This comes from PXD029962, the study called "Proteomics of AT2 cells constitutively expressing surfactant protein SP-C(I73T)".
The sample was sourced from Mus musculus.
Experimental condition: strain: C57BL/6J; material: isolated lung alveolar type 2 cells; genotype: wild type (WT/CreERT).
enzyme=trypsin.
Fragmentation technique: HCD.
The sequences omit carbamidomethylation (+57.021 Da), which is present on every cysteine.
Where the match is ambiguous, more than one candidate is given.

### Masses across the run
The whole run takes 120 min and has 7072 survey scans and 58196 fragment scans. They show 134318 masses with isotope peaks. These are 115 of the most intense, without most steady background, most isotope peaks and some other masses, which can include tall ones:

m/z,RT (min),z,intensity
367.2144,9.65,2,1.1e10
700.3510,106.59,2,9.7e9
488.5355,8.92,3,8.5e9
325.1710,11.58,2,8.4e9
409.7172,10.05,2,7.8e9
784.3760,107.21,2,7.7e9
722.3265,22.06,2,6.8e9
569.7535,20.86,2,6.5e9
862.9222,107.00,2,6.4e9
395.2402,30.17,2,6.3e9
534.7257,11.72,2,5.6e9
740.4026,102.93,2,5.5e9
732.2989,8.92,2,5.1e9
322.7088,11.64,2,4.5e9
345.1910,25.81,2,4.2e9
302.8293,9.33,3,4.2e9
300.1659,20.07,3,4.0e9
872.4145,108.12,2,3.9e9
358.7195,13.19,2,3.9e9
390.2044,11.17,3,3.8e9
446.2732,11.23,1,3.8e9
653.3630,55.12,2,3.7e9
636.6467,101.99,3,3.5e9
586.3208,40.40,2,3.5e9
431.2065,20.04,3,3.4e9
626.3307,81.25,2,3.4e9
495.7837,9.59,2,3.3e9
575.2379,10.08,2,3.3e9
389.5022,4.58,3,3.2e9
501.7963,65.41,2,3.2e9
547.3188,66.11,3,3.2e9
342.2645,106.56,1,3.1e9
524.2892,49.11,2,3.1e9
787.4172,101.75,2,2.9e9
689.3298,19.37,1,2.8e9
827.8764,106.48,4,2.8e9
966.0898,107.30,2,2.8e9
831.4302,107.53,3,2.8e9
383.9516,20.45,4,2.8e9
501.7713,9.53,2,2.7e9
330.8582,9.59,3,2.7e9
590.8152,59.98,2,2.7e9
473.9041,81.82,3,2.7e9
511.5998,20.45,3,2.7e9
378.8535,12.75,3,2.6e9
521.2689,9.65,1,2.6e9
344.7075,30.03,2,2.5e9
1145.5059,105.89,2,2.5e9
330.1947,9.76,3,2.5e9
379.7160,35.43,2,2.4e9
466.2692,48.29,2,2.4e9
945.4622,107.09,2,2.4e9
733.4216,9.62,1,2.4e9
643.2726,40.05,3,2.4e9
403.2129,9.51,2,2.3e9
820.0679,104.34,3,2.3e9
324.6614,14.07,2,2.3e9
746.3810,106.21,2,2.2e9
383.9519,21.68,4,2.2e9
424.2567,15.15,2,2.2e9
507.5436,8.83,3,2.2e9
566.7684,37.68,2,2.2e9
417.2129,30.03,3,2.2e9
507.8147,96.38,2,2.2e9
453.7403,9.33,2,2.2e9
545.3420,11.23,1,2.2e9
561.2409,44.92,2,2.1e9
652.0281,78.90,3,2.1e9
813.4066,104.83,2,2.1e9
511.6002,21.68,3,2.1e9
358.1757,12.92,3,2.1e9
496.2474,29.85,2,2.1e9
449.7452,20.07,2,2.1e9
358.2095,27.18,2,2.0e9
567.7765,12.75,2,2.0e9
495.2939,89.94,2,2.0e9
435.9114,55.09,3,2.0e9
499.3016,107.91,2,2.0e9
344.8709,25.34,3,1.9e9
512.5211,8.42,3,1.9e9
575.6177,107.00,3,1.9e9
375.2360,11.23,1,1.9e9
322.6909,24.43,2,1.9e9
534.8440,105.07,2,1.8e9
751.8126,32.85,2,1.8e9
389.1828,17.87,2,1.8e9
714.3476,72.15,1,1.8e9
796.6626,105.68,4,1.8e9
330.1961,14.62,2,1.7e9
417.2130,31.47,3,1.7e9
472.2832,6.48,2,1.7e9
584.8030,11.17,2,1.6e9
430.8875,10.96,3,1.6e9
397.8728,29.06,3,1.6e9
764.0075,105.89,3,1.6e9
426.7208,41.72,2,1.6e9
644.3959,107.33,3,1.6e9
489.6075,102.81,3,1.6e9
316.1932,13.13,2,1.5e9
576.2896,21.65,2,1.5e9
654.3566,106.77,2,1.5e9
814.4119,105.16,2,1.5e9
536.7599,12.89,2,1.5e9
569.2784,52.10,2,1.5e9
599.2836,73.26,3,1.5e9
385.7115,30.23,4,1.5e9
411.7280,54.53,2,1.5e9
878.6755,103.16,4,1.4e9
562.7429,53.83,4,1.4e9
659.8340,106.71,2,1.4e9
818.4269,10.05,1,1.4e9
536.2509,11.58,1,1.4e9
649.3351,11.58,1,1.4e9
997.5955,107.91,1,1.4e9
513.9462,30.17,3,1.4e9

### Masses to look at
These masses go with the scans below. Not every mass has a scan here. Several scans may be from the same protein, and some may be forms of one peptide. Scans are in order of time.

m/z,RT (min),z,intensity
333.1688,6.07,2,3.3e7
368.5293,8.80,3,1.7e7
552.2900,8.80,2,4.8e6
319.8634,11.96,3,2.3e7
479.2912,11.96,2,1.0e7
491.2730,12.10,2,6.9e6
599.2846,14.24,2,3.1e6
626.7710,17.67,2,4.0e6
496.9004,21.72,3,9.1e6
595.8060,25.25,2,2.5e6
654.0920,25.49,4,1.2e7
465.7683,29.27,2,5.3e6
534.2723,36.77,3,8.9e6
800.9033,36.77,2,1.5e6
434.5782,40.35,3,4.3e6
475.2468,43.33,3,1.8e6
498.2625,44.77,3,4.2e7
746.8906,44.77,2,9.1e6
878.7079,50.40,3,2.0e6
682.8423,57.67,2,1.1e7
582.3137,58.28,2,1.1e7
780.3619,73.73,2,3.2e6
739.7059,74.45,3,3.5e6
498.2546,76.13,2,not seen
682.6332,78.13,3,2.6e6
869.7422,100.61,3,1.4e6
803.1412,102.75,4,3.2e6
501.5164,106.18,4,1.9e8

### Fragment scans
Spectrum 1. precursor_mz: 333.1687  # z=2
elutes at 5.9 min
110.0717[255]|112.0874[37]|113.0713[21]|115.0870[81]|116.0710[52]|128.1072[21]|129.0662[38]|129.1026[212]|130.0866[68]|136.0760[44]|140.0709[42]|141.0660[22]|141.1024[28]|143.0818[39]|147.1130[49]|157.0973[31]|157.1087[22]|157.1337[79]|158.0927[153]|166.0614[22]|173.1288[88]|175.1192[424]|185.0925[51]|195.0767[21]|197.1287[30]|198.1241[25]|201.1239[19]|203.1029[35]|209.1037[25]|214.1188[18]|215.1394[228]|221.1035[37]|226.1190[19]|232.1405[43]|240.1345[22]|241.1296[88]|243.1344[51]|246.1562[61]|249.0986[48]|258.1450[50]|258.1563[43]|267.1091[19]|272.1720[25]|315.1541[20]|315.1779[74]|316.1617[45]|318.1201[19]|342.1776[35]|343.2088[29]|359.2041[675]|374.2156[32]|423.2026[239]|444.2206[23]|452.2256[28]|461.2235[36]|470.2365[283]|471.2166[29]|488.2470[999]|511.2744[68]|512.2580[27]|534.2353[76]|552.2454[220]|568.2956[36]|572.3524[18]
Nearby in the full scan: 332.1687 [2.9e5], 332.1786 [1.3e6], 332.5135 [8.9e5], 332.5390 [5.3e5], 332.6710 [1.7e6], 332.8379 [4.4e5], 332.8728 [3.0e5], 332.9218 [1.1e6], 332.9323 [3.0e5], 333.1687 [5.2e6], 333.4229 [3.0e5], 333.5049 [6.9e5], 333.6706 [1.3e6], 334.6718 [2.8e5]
Top candidate: not identified

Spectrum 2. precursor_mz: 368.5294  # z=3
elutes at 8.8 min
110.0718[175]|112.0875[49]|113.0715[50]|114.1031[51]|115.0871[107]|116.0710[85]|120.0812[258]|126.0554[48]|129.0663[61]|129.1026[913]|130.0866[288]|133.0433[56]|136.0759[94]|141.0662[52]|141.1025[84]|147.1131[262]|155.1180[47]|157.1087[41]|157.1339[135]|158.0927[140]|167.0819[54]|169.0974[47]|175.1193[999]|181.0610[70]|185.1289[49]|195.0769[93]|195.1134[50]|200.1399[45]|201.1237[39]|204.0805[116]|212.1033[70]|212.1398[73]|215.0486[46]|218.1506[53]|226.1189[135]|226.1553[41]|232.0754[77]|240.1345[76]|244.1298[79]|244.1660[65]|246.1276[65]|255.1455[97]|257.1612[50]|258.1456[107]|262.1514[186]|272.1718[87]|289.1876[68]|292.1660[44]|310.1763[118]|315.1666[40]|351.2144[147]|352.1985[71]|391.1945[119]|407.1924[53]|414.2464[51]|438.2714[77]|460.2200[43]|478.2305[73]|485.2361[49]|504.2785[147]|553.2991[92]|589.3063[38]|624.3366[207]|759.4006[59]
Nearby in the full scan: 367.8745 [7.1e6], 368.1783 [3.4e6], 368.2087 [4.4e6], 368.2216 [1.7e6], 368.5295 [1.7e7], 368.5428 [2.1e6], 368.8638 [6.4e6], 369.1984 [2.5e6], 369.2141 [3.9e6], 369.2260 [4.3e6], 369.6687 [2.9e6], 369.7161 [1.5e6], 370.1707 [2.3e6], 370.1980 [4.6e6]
Top candidate: SQGADKDLAAK - 0.90
Source protein: Microtubule-actin cross-linking factor 1, isoforms 1/2/3/4 (Macf1, Q9QXZ0)
Ion assignments:
* 129.1026 = y1-18
* 130.0866 = y1-17
* 147.1131 = y1
* 200.1399 = y2-18
* 201.1237 = y2-17
* 218.1506 = y2
* 289.1876 = y3

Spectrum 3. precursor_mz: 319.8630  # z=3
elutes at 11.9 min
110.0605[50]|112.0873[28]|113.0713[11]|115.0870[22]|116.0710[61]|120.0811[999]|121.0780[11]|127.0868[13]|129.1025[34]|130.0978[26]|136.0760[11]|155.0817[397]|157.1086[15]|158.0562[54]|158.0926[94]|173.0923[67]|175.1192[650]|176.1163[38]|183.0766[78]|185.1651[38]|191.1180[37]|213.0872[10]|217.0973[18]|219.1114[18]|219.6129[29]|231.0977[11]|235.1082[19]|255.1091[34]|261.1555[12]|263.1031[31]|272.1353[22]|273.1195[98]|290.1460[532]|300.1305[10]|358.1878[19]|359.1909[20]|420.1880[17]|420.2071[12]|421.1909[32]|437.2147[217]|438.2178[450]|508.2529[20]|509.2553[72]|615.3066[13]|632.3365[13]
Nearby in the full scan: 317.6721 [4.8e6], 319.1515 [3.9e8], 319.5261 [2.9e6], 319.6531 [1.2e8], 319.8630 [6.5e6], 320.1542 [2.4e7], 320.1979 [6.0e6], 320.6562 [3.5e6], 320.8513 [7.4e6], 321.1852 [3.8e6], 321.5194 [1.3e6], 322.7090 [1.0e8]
Top candidate: LVIQDKNK - 0.90
Source protein: Large ribosomal subunit protein uL18 (Rpl5, P47962)
Ion assignments:
* 129.1025 = y1-18
* 185.1651 = a2
* 261.1555 = y2
* 615.3066 = y5-17
* 632.3365 = y5

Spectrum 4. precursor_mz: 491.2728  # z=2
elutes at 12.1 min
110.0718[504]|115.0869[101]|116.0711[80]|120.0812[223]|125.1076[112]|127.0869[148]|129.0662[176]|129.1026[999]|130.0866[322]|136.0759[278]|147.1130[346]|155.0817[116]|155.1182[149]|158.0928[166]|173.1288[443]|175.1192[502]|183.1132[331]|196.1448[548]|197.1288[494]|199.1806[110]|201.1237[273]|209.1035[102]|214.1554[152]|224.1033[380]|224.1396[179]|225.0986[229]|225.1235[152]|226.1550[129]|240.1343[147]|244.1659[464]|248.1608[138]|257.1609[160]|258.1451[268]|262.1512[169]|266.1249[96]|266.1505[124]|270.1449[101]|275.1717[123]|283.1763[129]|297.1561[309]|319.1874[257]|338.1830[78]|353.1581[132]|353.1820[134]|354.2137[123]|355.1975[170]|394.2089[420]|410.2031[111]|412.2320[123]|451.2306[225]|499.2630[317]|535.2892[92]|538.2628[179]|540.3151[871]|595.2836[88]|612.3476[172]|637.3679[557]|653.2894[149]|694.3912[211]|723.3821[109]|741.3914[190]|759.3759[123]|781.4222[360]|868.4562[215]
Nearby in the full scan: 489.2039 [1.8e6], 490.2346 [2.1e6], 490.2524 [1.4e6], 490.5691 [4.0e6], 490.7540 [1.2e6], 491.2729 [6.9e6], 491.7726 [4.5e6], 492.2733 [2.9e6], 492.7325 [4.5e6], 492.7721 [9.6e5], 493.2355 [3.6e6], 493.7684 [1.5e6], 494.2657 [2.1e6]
Top candidate: LSSGPPAQPK - 0.99
Source protein: PHD finger protein 11 (Phf11, A6H5X4)
Ion assignments:
* 129.1026 = y1-18
* 130.0866 = y1-17
* 147.1130 = y1
* 173.1288 = a2
* 183.1132 = b2-18
* 201.1237 = b2
* 226.1550 = y2-18
* 244.1659 = y2
* 262.1512 = y5-17(2+)
* 266.1505 = int. PPA
* 270.1449 = b3-18
* 297.1561 = int. PAQ
* 319.1874 = y6(2+)
* 354.2137 = y3-18
* 355.1975 = y3-17
* 394.2089 = int. PPAQ
* 540.3151 = y5
* 637.3679 = y6
* 694.3912 = y7
* 781.4222 = y8
* 868.4562 = y9

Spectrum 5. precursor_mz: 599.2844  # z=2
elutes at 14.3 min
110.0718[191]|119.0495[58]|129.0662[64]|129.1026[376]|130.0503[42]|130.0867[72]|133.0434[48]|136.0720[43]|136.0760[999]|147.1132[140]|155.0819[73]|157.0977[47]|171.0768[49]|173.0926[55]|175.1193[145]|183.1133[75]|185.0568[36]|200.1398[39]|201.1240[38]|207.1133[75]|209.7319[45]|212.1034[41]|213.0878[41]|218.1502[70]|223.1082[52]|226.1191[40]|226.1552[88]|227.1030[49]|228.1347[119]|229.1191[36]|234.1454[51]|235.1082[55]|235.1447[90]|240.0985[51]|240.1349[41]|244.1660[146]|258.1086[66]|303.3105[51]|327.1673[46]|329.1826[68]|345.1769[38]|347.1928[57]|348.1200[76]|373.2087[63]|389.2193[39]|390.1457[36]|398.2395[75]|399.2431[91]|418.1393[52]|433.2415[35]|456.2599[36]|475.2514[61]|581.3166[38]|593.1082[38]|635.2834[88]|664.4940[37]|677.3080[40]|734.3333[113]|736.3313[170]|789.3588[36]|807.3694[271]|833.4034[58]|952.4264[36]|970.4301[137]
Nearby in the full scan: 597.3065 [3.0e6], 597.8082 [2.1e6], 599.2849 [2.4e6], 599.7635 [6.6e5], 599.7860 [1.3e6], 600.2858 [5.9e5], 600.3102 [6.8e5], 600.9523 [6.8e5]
Top candidate: AGVYATCQEAK - 0.99
Source protein: E3 ubiquitin-protein ligase UBR1 (Ubr1, O70481)
Ion assignments:
* 129.0662 = b2
* 129.1026 = y1-18
* 130.0867 = y1-17
* 133.0434 = imm. C(cam)
* 136.0760 = imm. Y
* 147.1132 = y1
* 155.0819 = int. AT-18
* 157.0977 = int. GV
* 173.0926 = int. AT
* 200.1398 = a3
* 201.1240 = y2-17
* 207.1133 = int. YA-28
* 218.1502 = y2
* 228.1347 = b3
* 235.1082 = int. YA
* 240.0985 = int. QE-18
* 258.1086 = int. QE
* 329.1826 = y3-18
* 347.1928 = y3
* 390.1457 = int. TCQ
* 418.1393 = int. CQE
* 475.2514 = y4
* 635.2834 = y5
* 736.3313 = y6
* 789.3588 = y7-18
* 807.3694 = y7
* 952.4264 = y8-18
* 970.4301 = y8

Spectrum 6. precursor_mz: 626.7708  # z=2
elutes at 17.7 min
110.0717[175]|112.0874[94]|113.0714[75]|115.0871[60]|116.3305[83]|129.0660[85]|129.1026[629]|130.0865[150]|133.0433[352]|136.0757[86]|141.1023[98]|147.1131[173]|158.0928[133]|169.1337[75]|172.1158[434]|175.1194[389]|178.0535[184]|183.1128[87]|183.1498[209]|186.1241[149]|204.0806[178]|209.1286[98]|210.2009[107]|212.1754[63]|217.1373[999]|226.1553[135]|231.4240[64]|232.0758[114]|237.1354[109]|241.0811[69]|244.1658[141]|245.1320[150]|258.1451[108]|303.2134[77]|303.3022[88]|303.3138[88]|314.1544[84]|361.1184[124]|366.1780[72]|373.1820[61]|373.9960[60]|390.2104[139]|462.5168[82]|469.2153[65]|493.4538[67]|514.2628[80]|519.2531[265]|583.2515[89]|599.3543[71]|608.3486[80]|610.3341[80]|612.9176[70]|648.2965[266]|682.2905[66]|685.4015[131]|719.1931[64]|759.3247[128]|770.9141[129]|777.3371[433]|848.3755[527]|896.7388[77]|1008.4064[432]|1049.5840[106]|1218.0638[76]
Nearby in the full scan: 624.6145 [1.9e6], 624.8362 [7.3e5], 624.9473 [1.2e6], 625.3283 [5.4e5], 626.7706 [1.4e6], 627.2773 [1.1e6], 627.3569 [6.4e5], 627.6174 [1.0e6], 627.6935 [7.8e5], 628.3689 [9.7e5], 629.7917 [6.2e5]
Top candidate: MLCAEEEQSR - 0.99
Source protein: Growth factor receptor-bound protein 14 (Grb14, Q9JLM9)
Ion assignments:
* 112.0874 = imm. R-17
* 133.0433 = imm. C(cam)
* 158.0928 = y1-17
* 175.1194 = y1
* 217.1373 = a2
* 245.1320 = b2
* 361.1184 = int. CAE
* 373.1820 = y3-17
* 390.2104 = y3
* 519.2531 = y4
* 648.2965 = y5
* 759.3247 = y6-18
* 777.3371 = y6
* 848.3755 = y7
* 1008.4064 = y8

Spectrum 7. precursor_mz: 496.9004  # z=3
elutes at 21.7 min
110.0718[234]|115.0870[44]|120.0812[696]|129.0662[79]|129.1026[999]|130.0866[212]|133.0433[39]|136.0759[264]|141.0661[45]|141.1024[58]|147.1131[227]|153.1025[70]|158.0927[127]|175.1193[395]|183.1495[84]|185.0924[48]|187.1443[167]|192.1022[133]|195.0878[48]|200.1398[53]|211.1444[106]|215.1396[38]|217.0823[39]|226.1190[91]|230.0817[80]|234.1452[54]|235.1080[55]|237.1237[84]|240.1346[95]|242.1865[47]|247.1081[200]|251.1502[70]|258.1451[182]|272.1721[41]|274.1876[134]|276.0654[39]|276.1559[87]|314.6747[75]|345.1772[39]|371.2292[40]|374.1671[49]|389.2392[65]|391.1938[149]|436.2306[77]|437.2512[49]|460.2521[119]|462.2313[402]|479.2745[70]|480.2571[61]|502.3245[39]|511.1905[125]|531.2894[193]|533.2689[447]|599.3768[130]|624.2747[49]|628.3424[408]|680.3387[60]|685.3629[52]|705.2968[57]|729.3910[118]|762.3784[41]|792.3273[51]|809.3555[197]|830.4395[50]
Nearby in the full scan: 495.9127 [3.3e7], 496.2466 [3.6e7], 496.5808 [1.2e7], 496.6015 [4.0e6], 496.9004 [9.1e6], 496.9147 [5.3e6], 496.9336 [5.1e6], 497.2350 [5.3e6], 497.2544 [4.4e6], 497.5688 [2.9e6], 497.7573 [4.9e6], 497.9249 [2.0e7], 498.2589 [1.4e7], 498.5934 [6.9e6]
Top candidate: NALHGSNDFAASER - 0.90
Source protein: Nucleoside diphosphate kinase homolog 5 (Nme5, Q99MH5)
Ion assignments:
* 110.0718 = imm. H
* 120.0812 = imm. F
* 158.0927 = a2
* 175.1193 = y1
* 374.1671 = y3-17
* 391.1938 = y3
* 436.2306 = b4
* 462.2313 = y4
* 533.2689 = y5
* 680.3387 = y6
* 792.3273 = b8-17
* 809.3555 = b8

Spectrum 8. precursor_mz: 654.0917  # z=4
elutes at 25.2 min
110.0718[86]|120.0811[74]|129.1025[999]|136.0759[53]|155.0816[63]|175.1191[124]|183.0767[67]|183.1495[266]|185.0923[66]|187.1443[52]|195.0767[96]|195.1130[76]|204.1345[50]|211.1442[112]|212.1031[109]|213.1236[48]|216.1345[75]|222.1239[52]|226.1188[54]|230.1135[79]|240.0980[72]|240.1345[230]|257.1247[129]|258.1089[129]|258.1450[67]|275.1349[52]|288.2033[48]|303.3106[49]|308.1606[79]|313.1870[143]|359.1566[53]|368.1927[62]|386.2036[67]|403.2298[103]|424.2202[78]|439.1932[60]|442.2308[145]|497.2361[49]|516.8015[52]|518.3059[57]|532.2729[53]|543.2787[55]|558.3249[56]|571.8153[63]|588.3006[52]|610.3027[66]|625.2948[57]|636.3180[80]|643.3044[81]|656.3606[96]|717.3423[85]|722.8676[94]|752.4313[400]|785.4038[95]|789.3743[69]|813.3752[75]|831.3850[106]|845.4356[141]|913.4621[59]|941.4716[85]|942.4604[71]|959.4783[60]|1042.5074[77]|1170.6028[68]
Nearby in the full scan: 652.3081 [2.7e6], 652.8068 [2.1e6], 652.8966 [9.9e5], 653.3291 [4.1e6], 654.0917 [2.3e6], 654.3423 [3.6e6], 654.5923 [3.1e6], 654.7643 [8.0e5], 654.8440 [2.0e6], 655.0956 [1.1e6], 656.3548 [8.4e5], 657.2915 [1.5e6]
Top candidate: VELQTRADGAQCADLVLLQELDR - 0.60
Source protein: Protocadherin-8 (Pcdh8, Q7TSK3), if the peptide is right
Ion assignments:
* 175.1191 = y1
* 386.2036 = y3-17
* 403.2298 = y3
* 532.2729 = y4
* 643.3044 = y5-17

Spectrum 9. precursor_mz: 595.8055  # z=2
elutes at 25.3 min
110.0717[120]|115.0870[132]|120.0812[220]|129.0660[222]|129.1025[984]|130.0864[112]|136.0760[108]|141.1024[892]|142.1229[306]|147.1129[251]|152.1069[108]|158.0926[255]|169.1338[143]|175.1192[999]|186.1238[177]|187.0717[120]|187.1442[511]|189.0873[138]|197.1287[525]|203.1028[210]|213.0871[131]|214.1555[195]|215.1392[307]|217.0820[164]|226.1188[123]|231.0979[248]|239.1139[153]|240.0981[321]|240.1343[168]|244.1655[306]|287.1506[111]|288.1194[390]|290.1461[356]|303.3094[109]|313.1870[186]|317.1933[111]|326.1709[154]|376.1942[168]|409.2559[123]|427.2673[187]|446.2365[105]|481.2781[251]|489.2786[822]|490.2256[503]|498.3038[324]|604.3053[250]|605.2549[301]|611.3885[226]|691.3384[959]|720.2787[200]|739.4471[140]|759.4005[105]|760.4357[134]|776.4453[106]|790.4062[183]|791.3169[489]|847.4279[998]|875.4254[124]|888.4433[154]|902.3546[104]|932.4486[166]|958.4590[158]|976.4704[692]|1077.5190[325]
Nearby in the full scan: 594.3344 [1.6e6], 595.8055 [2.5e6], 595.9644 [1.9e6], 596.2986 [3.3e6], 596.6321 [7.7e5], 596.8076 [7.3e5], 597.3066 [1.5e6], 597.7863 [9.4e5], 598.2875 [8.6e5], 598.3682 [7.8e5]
Top candidate: ITEGVSDINSR - 0.99
Source protein: Ubiquitin-conjugating enzyme E2 variant 3 (Uevld, Q3U1V6)
Ion assignments:
* 158.0926 = y1-17
* 175.1192 = y1
* 187.1442 = a2
* 197.1287 = b2-18
* 215.1392 = b2
* 288.1194 = int. TEG
* 326.1709 = b3-18
* 376.1942 = y3
* 489.2786 = y4
* 604.3053 = y5
* 691.3384 = y6
* 790.4062 = y7
* 847.4279 = y8
* 958.4590 = y9-18
* 976.4704 = y9
* 1077.5190 = y10

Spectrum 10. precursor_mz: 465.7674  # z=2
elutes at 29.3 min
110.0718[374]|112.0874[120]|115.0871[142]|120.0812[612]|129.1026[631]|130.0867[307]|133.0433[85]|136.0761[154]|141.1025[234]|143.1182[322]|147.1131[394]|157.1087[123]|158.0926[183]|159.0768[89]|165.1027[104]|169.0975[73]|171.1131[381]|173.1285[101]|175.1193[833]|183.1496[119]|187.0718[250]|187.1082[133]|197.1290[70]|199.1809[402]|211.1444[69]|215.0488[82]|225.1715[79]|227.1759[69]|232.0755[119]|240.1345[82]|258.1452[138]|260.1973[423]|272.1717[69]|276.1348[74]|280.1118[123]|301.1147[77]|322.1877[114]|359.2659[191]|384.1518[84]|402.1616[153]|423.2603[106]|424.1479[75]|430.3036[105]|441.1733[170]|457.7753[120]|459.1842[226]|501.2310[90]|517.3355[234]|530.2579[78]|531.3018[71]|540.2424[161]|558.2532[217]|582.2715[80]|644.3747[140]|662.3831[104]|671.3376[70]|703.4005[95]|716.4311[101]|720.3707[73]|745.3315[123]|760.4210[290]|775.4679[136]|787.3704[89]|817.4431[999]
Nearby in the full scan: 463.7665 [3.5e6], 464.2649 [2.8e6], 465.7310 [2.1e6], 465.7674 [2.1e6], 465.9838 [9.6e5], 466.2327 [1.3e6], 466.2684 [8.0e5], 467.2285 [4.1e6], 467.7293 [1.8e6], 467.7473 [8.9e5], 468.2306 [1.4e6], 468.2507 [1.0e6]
Top candidate: LGGGESAVLK - 0.99
Source protein: Integrin alpha-8 (Itga8, A2ARA8)
Ion assignments:
* 129.1026 = y1-18
* 130.0867 = y1-17
* 143.1182 = a2
* 147.1131 = y1
* 171.1131 = b2
* 240.1345 = int. SAV-18
* 258.1452 = int. SAV
* 260.1973 = y2
* 301.1147 = int. GGGE
* 359.2659 = y3
* 430.3036 = y4
* 501.2310 = b6
* 517.3355 = y5
* 671.3376 = b8
* 703.4005 = y7
* 760.4210 = y8
* 817.4431 = y9

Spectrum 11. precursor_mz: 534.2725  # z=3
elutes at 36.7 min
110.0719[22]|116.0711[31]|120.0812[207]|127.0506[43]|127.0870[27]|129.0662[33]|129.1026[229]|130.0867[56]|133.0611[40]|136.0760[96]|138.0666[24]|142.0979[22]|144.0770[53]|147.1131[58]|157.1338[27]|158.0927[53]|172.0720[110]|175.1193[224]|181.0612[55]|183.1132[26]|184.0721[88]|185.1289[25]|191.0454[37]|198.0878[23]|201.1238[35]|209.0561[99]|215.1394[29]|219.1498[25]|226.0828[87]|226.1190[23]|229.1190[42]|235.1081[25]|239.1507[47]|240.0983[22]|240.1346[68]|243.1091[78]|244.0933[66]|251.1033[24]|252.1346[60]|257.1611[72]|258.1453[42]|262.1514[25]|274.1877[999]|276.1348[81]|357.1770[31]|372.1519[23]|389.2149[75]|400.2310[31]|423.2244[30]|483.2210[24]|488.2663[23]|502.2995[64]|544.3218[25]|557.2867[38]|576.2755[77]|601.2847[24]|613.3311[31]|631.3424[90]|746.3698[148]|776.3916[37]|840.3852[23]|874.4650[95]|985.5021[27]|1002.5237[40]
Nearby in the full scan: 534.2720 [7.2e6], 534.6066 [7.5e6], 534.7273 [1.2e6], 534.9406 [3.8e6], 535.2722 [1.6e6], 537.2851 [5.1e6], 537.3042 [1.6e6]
Top candidate: NGALDQQKDELDVR - 0.99
Source protein: Nucleoprotein TPR (Tpr, F6ZDS4)
Ion assignments:
* 129.0662 = int. GA
* 144.0770 = a2
* 157.1338 = int. AL-28
* 158.0927 = y1-17
* 172.0720 = b2
* 175.1193 = y1
* 185.1289 = int. AL
* 201.1238 = int. LD-28
* 226.0828 = b3-17
* 229.1190 = int. LD
* 243.1091 = b3
* 244.0933 = int. DQ
* 257.1611 = y2-17
* 274.1877 = y2
* 357.1770 = int. LDQ
* 372.1519 = int. DQQ
* 389.2149 = y3
* 502.2995 = y4
* 557.2867 = y9-17(2+)
* 613.3311 = y5-18
* 631.3424 = y5
* 746.3698 = y6
* 874.4650 = y7
* 985.5021 = y8-17
* 1002.5237 = y8

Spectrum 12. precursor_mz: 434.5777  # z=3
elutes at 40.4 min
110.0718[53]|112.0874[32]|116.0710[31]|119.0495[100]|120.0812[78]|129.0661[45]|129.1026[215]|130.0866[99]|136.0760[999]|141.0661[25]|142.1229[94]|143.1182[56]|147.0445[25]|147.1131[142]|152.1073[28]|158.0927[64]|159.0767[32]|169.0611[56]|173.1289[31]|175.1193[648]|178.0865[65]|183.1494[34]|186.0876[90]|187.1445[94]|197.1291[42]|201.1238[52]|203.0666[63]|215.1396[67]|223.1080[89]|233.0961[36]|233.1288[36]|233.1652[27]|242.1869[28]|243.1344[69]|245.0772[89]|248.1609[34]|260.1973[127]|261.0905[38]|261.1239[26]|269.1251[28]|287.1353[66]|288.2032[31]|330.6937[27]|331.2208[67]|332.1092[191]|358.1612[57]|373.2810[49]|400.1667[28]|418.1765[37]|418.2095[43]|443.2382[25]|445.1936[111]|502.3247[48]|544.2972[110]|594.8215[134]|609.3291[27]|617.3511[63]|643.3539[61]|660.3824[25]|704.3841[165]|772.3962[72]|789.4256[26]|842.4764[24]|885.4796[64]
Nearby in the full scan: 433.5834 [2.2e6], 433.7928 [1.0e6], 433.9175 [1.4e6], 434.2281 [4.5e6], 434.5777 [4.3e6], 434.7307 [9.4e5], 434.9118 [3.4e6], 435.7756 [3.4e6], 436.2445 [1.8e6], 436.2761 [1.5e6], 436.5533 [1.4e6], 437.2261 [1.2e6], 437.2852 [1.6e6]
Top candidate: ITGQLESLERR - 0.99
Source protein: Microtubule-actin cross-linking factor 1, isoforms 1/2/3/4 (Macf1, Q9QXZ0)
Ion assignments:
* 112.0874 = imm. R-17
* 158.0927 = y1-17
* 175.1193 = y1
* 187.1445 = a2
* 197.1291 = b2-18
* 215.1396 = b2
* 269.1251 = int. TGQ-18
* 287.1353 = int. TGQ
* 330.6937 = y5(2+)
* 331.2208 = y2
* 443.2382 = y3-17
* 544.2972 = y9(2+)
* 594.8215 = y10(2+)
* 643.3539 = y5-17
* 660.3824 = y5
* 772.3962 = y6-17
* 789.4256 = y6
* 885.4796 = y7-17

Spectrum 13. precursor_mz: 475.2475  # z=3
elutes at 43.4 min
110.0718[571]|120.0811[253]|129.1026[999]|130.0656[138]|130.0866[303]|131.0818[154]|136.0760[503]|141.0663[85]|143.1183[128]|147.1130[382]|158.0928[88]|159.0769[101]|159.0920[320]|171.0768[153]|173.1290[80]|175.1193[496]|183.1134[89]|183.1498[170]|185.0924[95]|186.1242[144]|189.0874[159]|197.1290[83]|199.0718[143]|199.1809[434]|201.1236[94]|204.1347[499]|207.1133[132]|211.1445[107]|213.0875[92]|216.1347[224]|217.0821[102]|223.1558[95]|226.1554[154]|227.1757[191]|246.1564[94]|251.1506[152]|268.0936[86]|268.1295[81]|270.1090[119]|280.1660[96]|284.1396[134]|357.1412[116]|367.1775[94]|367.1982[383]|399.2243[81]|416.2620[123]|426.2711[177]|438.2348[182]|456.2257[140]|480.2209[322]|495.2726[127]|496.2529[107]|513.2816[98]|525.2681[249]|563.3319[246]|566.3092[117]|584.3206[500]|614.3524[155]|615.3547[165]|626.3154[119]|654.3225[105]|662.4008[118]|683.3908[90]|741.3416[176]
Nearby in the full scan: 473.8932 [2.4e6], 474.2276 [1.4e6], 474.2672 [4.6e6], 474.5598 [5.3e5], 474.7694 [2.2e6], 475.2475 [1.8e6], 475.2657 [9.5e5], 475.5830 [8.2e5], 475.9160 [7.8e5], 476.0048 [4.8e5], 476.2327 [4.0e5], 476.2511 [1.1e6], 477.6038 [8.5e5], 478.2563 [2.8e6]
Top candidate: KPWTAVDTSAYGK - 0.99
Source protein: Cation-independent mannose-6-phosphate receptor (Igf2r, Q07113)
Ion assignments:
* 129.1026 = y1-18
* 130.0866 = y1-17
* 136.0760 = imm. Y
* 147.1130 = y1
* 159.0920 = imm. W
* 186.1242 = y2-18
* 204.1347 = y2
* 226.1554 = b2
* 367.1982 = y3
* 438.2348 = y4
* 456.2257 = y9(2+)
* 495.2726 = b4-18
* 496.2529 = b4-17
* 513.2816 = b4
* 525.2681 = y5
* 566.3092 = b5-18
* 584.3206 = b5
* 626.3154 = y6
* 683.3908 = b6
* 741.3416 = y7

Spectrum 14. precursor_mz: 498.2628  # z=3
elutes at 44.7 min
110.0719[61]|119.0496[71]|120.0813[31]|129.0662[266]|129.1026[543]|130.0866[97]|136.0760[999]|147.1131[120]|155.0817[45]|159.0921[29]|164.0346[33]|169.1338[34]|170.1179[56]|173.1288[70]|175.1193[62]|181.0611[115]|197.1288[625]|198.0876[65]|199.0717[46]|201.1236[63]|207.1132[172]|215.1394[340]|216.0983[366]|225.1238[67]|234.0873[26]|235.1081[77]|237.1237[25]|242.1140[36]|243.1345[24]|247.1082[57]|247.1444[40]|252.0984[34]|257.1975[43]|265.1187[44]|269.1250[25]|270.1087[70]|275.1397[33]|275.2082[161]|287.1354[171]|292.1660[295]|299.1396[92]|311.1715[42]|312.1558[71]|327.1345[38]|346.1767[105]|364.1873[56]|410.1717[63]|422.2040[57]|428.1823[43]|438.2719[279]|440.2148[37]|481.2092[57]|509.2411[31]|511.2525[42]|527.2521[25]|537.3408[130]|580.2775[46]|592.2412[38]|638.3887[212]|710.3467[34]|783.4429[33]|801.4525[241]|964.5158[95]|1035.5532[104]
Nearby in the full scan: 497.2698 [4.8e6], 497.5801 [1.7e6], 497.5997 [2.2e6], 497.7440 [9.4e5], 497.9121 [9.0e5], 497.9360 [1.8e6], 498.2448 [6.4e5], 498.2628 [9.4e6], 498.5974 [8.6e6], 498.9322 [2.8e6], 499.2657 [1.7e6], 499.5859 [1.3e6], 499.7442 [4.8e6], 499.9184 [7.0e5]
Top candidate: EISQAYYTVYKK - 0.99
Source protein: Annexin A3 (Anxa3, O35639)
Ion assignments:
* 129.1026 = y1-18
* 130.0866 = y1-17
* 136.0760 = imm. Y
* 147.1131 = y1
* 173.1288 = int. IS-28
* 198.0876 = int. SQ-18
* 201.1236 = int. IS
* 207.1132 = int. AY-28
* 215.1394 = a2
* 216.0983 = int. SQ
* 225.1238 = b2-18
* 235.1081 = int. AY
* 237.1237 = int. YT-28
* 243.1345 = b2
* 247.1082 = int. YT-18
* 257.1975 = y2-18
* 265.1187 = int. YT
* 269.1250 = int. SQA-18
* 275.2082 = y2
* 287.1354 = int. SQA
* 292.1660 = int. YK
* 299.1396 = int. YY-28
* 312.1558 = b3-18
* 327.1345 = int. YY
* 346.1767 = int. YTV-18
* 364.1873 = int. YTV
* 410.1717 = int. YYT-18
* 428.1823 = int. YYT
* 438.2719 = y3
* 440.2148 = b4-18
* 511.2525 = b5-18
* 527.2521 = int. YYTV
* 537.3408 = y4
* 638.3887 = y5
* 783.4429 = y6-18
* 801.4525 = y6
* 964.5158 = y7
* 1035.5532 = y8

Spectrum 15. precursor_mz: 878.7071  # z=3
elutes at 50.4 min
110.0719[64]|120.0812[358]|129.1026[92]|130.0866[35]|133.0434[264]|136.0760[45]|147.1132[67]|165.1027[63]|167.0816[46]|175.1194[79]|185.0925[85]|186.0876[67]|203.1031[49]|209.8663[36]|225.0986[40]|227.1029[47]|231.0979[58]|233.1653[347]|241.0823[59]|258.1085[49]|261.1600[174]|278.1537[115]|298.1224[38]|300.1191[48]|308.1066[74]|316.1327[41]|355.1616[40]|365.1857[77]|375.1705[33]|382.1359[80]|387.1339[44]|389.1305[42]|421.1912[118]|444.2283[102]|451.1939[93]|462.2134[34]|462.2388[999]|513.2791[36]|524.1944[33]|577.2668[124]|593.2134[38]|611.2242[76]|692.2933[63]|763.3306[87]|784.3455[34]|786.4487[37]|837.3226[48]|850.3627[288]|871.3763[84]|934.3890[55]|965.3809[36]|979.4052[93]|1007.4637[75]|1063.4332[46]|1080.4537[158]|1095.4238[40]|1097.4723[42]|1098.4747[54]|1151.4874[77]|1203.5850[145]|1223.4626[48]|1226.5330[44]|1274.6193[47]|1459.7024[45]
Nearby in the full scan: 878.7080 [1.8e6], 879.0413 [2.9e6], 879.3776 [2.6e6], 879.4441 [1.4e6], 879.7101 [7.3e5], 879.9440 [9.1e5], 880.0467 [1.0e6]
Top candidate: LFCPEHSPEQEEATESADDPSMK - 0.99
Source protein: PHD finger protein 11 (Phf11, A6H5X4)
Ion assignments:
* 110.0719 = imm. H
* 120.0812 = imm. F
* 129.1026 = y1-18
* 130.0866 = y1-17
* 133.0434 = imm. C(cam)
* 147.1132 = y1
* 167.0816 = int. SP-18
* 185.0925 = int. SP
* 203.1031 = int. TE-28
* 225.0986 = int. HS
* 227.1029 = int. PE
* 231.0979 = int. TE
* 233.1653 = a2
* 258.1085 = int. EQ
* 261.1600 = b2
* 278.1537 = y2
* 298.1224 = int. PSM-18
* 300.1191 = int. DPS
* 308.1066 = int. FC
* 316.1327 = int. PSM
* 355.1616 = int. PEQ
* 365.1857 = y3
* 387.1339 = int. CPE
* 389.1305 = int. SADD
* 421.1912 = b3
* 444.2283 = y4-18
* 451.1939 = int. PEHS
* 462.2388 = y4
* 524.1944 = int. CPEH
* 577.2668 = y5
* 692.2933 = y6
* 763.3306 = y7
* 784.3455 = b6
* 850.3627 = y8
* 871.3763 = b7
* 979.4052 = y9
* 1063.4332 = y10-17
* 1080.4537 = y10
* 1097.4723 = b9
* 1098.4747 = b9+i
* 1151.4874 = y11

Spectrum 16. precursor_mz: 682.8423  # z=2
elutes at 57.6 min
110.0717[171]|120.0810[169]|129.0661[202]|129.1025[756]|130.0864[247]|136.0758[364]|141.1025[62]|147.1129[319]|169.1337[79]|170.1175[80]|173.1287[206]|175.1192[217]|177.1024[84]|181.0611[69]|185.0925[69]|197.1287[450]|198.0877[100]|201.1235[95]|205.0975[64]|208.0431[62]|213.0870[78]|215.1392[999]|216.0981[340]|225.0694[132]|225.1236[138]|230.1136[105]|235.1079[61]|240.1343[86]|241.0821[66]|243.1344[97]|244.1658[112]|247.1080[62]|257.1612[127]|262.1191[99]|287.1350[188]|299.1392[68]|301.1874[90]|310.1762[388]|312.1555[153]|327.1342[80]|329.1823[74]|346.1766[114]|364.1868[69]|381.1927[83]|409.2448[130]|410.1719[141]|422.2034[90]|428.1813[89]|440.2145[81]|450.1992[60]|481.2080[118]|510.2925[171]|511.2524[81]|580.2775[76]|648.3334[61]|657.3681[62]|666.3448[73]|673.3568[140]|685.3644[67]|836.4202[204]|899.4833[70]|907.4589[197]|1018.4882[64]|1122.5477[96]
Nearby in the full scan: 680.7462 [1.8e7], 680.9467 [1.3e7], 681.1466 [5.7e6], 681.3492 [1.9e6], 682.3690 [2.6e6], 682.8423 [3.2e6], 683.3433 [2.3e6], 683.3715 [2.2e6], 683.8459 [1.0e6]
Relative to scan 14, this peptide measures about 128.10 Da lighter. The peaks in common include that scan's b2 and y1. Moved by the same mass: scan 14's y3 to 310.1762 (y2 here), y4 to 409.2448 (y3 here), y5 to 510.2925 (y4 here), y6 to 673.3568 (y5 here), y7 to 836.4202 (y6 here).
Top candidate: EISQAYYTVYK - 0.99
Source protein: Annexin A3 (Anxa3, O35639)
Ion assignments:
* 129.1025 = y1-18
* 130.0864 = y1-17
* 136.0758 = imm. Y
* 147.1129 = y1
* 215.1392 = a2
* 225.1236 = b2-18
* 243.1344 = b2
* 287.1350 = int. SQA
* 310.1762 = y2
* 312.1555 = b3-18
* 329.1823 = int. ISQ
* 346.1766 = int. YTV-18
* 364.1868 = int. YTV
* 409.2448 = y3
* 410.1719 = int. YYT-18
* 428.1813 = int. YYT
* 440.2145 = b4-18
* 450.1992 = int. SQAY
* 510.2925 = y4
* 511.2524 = b5-18
* 673.3568 = y5
* 836.4202 = y6
* 907.4589 = y7
* 1018.4882 = y8-17
* 1122.5477 = y9

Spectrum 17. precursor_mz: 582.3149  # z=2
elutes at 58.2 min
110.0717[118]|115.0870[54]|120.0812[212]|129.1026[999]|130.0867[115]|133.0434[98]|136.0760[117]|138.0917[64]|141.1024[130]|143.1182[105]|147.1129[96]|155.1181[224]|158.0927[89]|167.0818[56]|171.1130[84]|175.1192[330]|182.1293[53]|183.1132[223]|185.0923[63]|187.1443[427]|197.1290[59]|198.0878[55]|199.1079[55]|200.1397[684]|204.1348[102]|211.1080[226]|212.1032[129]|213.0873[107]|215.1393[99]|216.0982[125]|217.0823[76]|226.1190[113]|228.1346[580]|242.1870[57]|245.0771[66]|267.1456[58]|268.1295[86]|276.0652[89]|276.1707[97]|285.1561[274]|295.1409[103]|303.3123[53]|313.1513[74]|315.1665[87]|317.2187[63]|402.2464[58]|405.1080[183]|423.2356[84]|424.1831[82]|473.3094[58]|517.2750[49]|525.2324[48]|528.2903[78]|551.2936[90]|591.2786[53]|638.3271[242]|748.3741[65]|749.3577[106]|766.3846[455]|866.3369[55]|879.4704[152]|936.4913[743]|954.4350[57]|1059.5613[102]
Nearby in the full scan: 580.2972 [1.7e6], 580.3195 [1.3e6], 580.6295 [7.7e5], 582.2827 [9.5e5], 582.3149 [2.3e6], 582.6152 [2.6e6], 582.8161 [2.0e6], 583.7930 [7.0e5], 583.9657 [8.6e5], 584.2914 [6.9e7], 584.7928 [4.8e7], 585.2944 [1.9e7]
Top candidate: NLGIQSQFTR - 0.99
Source protein: Nucleoprotein TPR (Tpr, F6ZDS4)
Ion assignments:
* 120.0812 = imm. F
* 143.1182 = int. LG-28
* 158.0927 = y1-17
* 171.1130 = int. LG
* 175.1192 = y1
* 198.0878 = int. QS-18
* 200.1397 = a2
* 211.1080 = b2-17
* 216.0982 = int. QS
* 228.1346 = b2
* 267.1456 = b3-18
* 268.1295 = b3-17
* 276.1707 = y2
* 285.1561 = b3
* 423.2356 = y3
* 551.2936 = y4
* 638.3271 = y5
* 748.3741 = y6-18
* 749.3577 = y6-17
* 766.3846 = y6
* 879.4704 = y7
* 936.4913 = y8

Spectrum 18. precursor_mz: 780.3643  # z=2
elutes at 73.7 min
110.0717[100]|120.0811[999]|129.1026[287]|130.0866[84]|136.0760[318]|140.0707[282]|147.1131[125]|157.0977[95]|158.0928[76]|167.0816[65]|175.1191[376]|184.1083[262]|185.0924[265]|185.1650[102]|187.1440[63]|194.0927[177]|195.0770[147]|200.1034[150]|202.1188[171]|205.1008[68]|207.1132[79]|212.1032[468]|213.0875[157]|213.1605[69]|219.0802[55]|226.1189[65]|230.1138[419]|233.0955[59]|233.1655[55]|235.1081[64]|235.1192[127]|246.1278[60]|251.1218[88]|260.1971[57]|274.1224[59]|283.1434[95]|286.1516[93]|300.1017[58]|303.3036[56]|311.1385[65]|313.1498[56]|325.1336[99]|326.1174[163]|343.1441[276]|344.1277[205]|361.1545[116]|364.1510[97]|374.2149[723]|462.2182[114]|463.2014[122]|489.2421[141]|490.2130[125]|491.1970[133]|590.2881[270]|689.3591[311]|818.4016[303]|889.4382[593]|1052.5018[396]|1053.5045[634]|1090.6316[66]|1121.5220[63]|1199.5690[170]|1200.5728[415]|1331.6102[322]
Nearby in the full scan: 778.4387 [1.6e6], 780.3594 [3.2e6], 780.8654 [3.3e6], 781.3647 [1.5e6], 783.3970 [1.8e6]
Top candidate: QTMFYAEVTDAQR - 0.99
Source protein: Uridine diphosphate glucose pyrophosphatase NUDT14 (Nudt14, Q9D142)
Ion assignments:
* 120.0811 = imm. F
* 136.0760 = imm. Y
* 158.0928 = y1-17
* 175.1191 = y1
* 200.1034 = int. AQ
* 202.1188 = a2
* 205.1008 = int. TM-28
* 207.1132 = int. YA-28
* 212.1032 = b2-18
* 213.0875 = b2-17
* 230.1138 = b2
* 233.0955 = int. TM
* 235.1081 = int. YA
* 283.1434 = int. FY-28
* 286.1516 = y2-17
* 311.1385 = int. FY
* 343.1441 = b3-18
* 344.1277 = b3-17
* 361.1545 = b3
* 364.1510 = int. YAE
* 374.2149 = y3
* 489.2421 = y4
* 490.2130 = b4-18
* 491.1970 = b4-17
* 590.2881 = y5
* 689.3591 = y6
* 818.4016 = y7
* 889.4382 = y8
* 1052.5018 = y9
* 1199.5690 = y10

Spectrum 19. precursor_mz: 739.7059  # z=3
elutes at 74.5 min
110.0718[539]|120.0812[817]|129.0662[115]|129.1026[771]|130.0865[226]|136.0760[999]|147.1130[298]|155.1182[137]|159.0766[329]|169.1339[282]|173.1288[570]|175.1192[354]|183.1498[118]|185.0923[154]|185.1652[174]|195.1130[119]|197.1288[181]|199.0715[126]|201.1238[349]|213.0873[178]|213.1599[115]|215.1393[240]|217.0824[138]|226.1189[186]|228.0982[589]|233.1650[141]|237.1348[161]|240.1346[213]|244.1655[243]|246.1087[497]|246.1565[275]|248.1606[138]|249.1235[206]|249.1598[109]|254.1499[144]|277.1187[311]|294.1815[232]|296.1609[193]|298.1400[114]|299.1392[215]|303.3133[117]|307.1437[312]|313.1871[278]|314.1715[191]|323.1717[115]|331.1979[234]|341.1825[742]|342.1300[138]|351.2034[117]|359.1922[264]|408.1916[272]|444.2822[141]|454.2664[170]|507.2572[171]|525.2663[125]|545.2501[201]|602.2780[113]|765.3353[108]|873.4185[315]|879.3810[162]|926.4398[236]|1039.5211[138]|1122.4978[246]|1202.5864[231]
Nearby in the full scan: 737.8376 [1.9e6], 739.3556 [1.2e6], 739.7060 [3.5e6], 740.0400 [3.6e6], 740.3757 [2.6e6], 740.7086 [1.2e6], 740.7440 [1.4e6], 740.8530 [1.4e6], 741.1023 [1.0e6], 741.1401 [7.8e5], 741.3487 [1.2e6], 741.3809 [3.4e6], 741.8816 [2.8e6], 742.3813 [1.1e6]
Top candidate: TGSILPPVGSSVGSVNGYHTCK - 0.99
Source protein: Microtubule-actin cross-linking factor 1, isoforms 1/2/3/4 (Macf1, Q9QXZ0)
Ion assignments:
* 110.0718 = imm. H
* 129.1026 = y1-18
* 130.0865 = y1-17
* 136.0760 = imm. Y
* 147.1130 = y1
* 159.0766 = b2
* 228.0982 = b3-18
* 246.1087 = b3
* 254.1499 = int. PVG
* 294.1815 = int. PPV
* 307.1437 = y2
* 331.1979 = a4
* 341.1825 = b4-18
* 351.2034 = int. PPVG
* 359.1922 = b4
* 408.1916 = y3
* 454.2664 = b5-18
* 525.2663 = int. PPVGSS
* 545.2501 = y4
* 602.2780 = y11-18(2+)
* 765.3353 = y6
* 873.4185 = y17(2+)
* 879.3810 = y7
* 1122.4978 = y10

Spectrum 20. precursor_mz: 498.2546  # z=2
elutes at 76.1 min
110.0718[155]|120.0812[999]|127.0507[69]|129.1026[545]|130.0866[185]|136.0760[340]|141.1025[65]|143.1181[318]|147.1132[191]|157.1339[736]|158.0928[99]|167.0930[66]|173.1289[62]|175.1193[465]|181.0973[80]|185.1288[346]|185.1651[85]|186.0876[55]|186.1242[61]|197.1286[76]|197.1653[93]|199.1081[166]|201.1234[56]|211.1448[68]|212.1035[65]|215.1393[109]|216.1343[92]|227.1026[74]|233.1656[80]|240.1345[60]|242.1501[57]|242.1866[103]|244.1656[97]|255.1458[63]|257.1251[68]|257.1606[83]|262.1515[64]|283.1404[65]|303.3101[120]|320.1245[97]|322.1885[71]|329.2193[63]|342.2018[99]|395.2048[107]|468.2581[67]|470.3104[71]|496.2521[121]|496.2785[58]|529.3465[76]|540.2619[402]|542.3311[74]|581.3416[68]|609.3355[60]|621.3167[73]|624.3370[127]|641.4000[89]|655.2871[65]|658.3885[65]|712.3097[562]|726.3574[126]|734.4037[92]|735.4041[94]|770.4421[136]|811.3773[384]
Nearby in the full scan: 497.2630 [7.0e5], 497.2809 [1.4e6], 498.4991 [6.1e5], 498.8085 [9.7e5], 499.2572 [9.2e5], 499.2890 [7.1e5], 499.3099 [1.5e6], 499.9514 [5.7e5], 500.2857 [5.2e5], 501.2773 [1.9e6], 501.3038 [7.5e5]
Top candidate: ALVGDFMSR - 0.99
Source protein: General transcription factor 3C polypeptide 1 (Gtf3c1, Q8K284)
Ion assignments:
* 120.0812 = imm. F
* 157.1339 = a2
* 158.0928 = y1-17
* 175.1193 = y1
* 185.1288 = b2
* 262.1515 = y2
* 320.1245 = int. GDF
* 540.2619 = y4
* 655.2871 = y5
* 712.3097 = y6
* 811.3773 = y7

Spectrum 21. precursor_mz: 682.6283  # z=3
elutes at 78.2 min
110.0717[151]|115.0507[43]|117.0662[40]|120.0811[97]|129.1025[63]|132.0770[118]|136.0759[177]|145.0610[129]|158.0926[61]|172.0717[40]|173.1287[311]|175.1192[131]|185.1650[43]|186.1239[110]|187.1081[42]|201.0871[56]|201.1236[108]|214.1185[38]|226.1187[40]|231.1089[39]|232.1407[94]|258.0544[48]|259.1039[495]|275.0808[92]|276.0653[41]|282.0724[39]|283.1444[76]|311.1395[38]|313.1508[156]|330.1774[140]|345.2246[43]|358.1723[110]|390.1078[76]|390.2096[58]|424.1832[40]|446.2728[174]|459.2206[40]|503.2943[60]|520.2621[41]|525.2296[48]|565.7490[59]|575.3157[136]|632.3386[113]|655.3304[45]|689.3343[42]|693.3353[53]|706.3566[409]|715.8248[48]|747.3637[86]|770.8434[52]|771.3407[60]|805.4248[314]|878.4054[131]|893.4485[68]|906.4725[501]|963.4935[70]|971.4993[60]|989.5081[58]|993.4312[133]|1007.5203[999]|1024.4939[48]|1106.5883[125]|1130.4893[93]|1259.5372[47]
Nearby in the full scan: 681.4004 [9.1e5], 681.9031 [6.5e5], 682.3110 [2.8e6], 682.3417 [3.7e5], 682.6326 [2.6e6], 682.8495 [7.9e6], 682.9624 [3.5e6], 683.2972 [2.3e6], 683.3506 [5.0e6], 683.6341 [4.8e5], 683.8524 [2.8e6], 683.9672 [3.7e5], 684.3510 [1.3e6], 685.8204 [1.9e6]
Top candidate: NCDVQGLEHDMDEINTR - 0.99
Source protein: Microtubule-actin cross-linking factor 1, isoforms 1/2/3/4 (Macf1, Q9QXZ0)
Ion assignments:
* 110.0717 = imm. H
* 158.0926 = y1-17
* 175.1192 = y1
* 258.0544 = b2-17
* 275.0808 = b2
* 390.1078 = b3
* 390.2096 = y3
* 503.2943 = y4
* 565.7490 = y9(2+)
* 632.3386 = y5
* 747.3637 = y6
* 770.8434 = y13-17(2+)
* 771.3407 = y13-17(2+)+i
* 878.4054 = y7
* 993.4312 = y8
* 1130.4893 = y9
* 1259.5372 = y10

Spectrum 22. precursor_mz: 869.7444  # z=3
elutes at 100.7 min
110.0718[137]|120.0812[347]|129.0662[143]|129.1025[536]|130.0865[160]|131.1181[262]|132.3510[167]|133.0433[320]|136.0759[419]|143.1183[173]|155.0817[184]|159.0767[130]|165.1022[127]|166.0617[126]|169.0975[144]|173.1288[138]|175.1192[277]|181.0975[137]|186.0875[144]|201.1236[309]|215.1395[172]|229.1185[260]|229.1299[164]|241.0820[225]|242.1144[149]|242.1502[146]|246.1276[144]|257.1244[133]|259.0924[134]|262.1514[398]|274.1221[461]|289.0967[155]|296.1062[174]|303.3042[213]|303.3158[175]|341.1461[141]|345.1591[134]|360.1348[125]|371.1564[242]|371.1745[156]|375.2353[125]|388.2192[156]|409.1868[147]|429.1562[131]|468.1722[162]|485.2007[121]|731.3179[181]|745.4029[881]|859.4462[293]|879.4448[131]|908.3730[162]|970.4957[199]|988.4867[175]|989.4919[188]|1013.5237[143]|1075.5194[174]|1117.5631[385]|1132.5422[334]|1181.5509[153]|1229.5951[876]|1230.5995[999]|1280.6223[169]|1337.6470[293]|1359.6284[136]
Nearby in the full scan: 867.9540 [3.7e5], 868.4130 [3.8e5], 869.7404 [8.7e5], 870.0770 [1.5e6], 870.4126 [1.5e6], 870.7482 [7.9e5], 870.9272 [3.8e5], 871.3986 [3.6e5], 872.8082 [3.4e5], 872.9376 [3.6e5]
Top candidate: QIFCQACLVEEPGSENPCLISR - 0.99
Source protein: E3 ubiquitin-protein ligase UBR1 (Ubr1, O70481)
Ion assignments:
* 120.0812 = imm. F
* 133.0433 = imm. C(cam)
* 175.1192 = y1
* 242.1144 = int. PGS
* 242.1502 = b2
* 262.1514 = y2
* 341.1461 = int. ENP
* 345.1591 = int. ACL
* 360.1348 = int. CQA
* 371.1564 = int. EPGS
* 371.1745 = int. PCL
* 375.2353 = y3
* 485.2007 = int. PGSEN
* 731.3179 = b6-17
* 745.4029 = y6
* 859.4462 = y7
* 908.3730 = b7
* 988.4867 = y8
* 989.4919 = y8+i
* 1075.5194 = y9
* 1132.5422 = y10
* 1229.5951 = y11
* 1230.5995 = y11+i

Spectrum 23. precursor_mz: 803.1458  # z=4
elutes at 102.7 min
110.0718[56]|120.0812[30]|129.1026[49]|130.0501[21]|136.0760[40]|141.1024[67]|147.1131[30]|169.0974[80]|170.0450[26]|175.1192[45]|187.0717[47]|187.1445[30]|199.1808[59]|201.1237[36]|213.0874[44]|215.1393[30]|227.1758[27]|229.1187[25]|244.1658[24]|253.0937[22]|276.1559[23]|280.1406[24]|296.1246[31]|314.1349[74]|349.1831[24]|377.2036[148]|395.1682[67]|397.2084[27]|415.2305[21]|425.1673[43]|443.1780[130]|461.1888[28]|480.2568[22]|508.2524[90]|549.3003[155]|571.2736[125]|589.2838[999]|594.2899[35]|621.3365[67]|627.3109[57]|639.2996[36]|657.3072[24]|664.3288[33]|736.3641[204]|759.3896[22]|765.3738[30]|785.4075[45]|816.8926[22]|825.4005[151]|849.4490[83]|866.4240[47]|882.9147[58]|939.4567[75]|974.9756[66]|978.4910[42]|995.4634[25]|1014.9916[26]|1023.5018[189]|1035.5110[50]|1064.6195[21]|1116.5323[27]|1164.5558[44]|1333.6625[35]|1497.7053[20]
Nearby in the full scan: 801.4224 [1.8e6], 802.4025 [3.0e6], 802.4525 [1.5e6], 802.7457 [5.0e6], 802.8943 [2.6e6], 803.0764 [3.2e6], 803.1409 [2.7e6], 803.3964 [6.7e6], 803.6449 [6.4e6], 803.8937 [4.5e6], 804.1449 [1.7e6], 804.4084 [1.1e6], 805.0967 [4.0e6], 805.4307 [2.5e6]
Top candidate: AAHDLLDIEGEPALDCRPIQETTDSISSR - 0.99
Source protein: Microtubule-actin cross-linking factor 1, isoforms 1/2/3/4 (Macf1, Q9QXZ0)
Ion assignments:
* 110.0718 = imm. H
* 175.1192 = y1
* 280.1406 = b3
* 349.1831 = y3
* 395.1682 = b4
* 397.2084 = int. PALD
* 480.2568 = a5
* 508.2524 = b5
* 549.3003 = y5
* 621.3365 = b6
* 664.3288 = y6
* 736.3641 = b7
* 765.3738 = y7
* 816.8926 = y14-17(2+)
* 825.4005 = y14(2+)
* 849.4490 = b8
* 866.4240 = y8
* 882.9147 = y15(2+)
* 939.4567 = y16(2+)
* 974.9756 = y17(2+)
* 978.4910 = b9
* 995.4634 = y9
* 1014.9916 = y18-17(2+)
* 1023.5018 = y18(2+)
* 1035.5110 = b10
* 1116.5323 = y20(2+)
* 1164.5558 = b11
* 1333.6625 = y12

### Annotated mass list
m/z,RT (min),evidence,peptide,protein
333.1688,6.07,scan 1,unlabelled,-
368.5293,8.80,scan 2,SQGADKDLAAK,Macf1
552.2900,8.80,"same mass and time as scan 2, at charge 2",SQGADKDLAAK,Macf1
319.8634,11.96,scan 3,LVIQDKNK,Rpl5
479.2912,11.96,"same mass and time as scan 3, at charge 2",LVIQDKNK,Rpl5
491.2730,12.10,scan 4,LSSGPPAQPK,Phf11
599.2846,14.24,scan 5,AGVYATCQEAK,Ubr1
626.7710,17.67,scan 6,MLCAEEEQSR,Grb14
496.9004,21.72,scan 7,NALHGSNDFAASER,Nme5
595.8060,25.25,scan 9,ITEGVSDINSR,Uevld
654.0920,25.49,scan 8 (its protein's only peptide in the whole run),VELQTRADGAQCADLVLLQELDR (uncertain),"Pcdh8, if the peptide is right (rests on one peptide)"
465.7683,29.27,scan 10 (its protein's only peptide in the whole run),LGGGESAVLK,Itga8 (rests on one peptide)
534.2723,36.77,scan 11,NGALDQQKDELDVR,Tpr
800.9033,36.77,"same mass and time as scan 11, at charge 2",NGALDQQKDELDVR,Tpr
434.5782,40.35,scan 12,ITGQLESLERR,Macf1
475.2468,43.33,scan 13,KPWTAVDTSAYGK,Igf2r
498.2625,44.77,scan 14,EISQAYYTVYKK,Anxa3
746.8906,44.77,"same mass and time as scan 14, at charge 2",EISQAYYTVYKK,Anxa3
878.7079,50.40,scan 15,LFCPEHSPEQEEATESADDPSMK,Phf11
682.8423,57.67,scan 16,EISQAYYTVYK,Anxa3
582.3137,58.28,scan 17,NLGIQSQFTR,Tpr
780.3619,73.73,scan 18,QTMFYAEVTDAQR,Nudt14
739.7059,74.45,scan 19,TGSILPPVGSSVGSVNGYHTCK,Macf1
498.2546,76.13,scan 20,ALVGDFMSR,Gtf3c1
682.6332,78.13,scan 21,NCDVQGLEHDMDEINTR,Macf1
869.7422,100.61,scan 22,QIFCQACLVEEPGSENPCLISR,Ubr1
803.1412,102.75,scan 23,AAHDLLDIEGEPALDCRPIQETTDSISSR,Macf1
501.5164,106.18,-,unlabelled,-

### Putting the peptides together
- Scans 2, 12, 19, 21 and 23: 5 peptides of Microtubule-actin cross-linking factor 1, isoforms 1/2/3/4 (Macf1, Q9QXZ0). These scans cover residues 4026-4054, 4371-4392, 5267-5283, 5382-5392 and 5918-5928 of its 7354 residues.
- Scans 4 and 15: 2 peptides of PHD finger protein 11 (Phf11, A6H5X4). These scans cover residues 137-159 and 168-177 of its 337 residues.
- Scans 5 and 22: 2 peptides of E3 ubiquitin-protein ligase UBR1 (Ubr1, O70481). These scans cover residues 273-283 and 333-354 of its 1757 residues.
- Scans 11 and 17: 2 peptides of Nucleoprotein TPR (Tpr, F6ZDS4). These scans cover residues 180-189 and 1655-1668 of its 2431 residues.
- Scans 14 and 16: 2 peptides of Annexin A3 (Anxa3, O35639). These scans cover residues 127-138 of its 323 residues.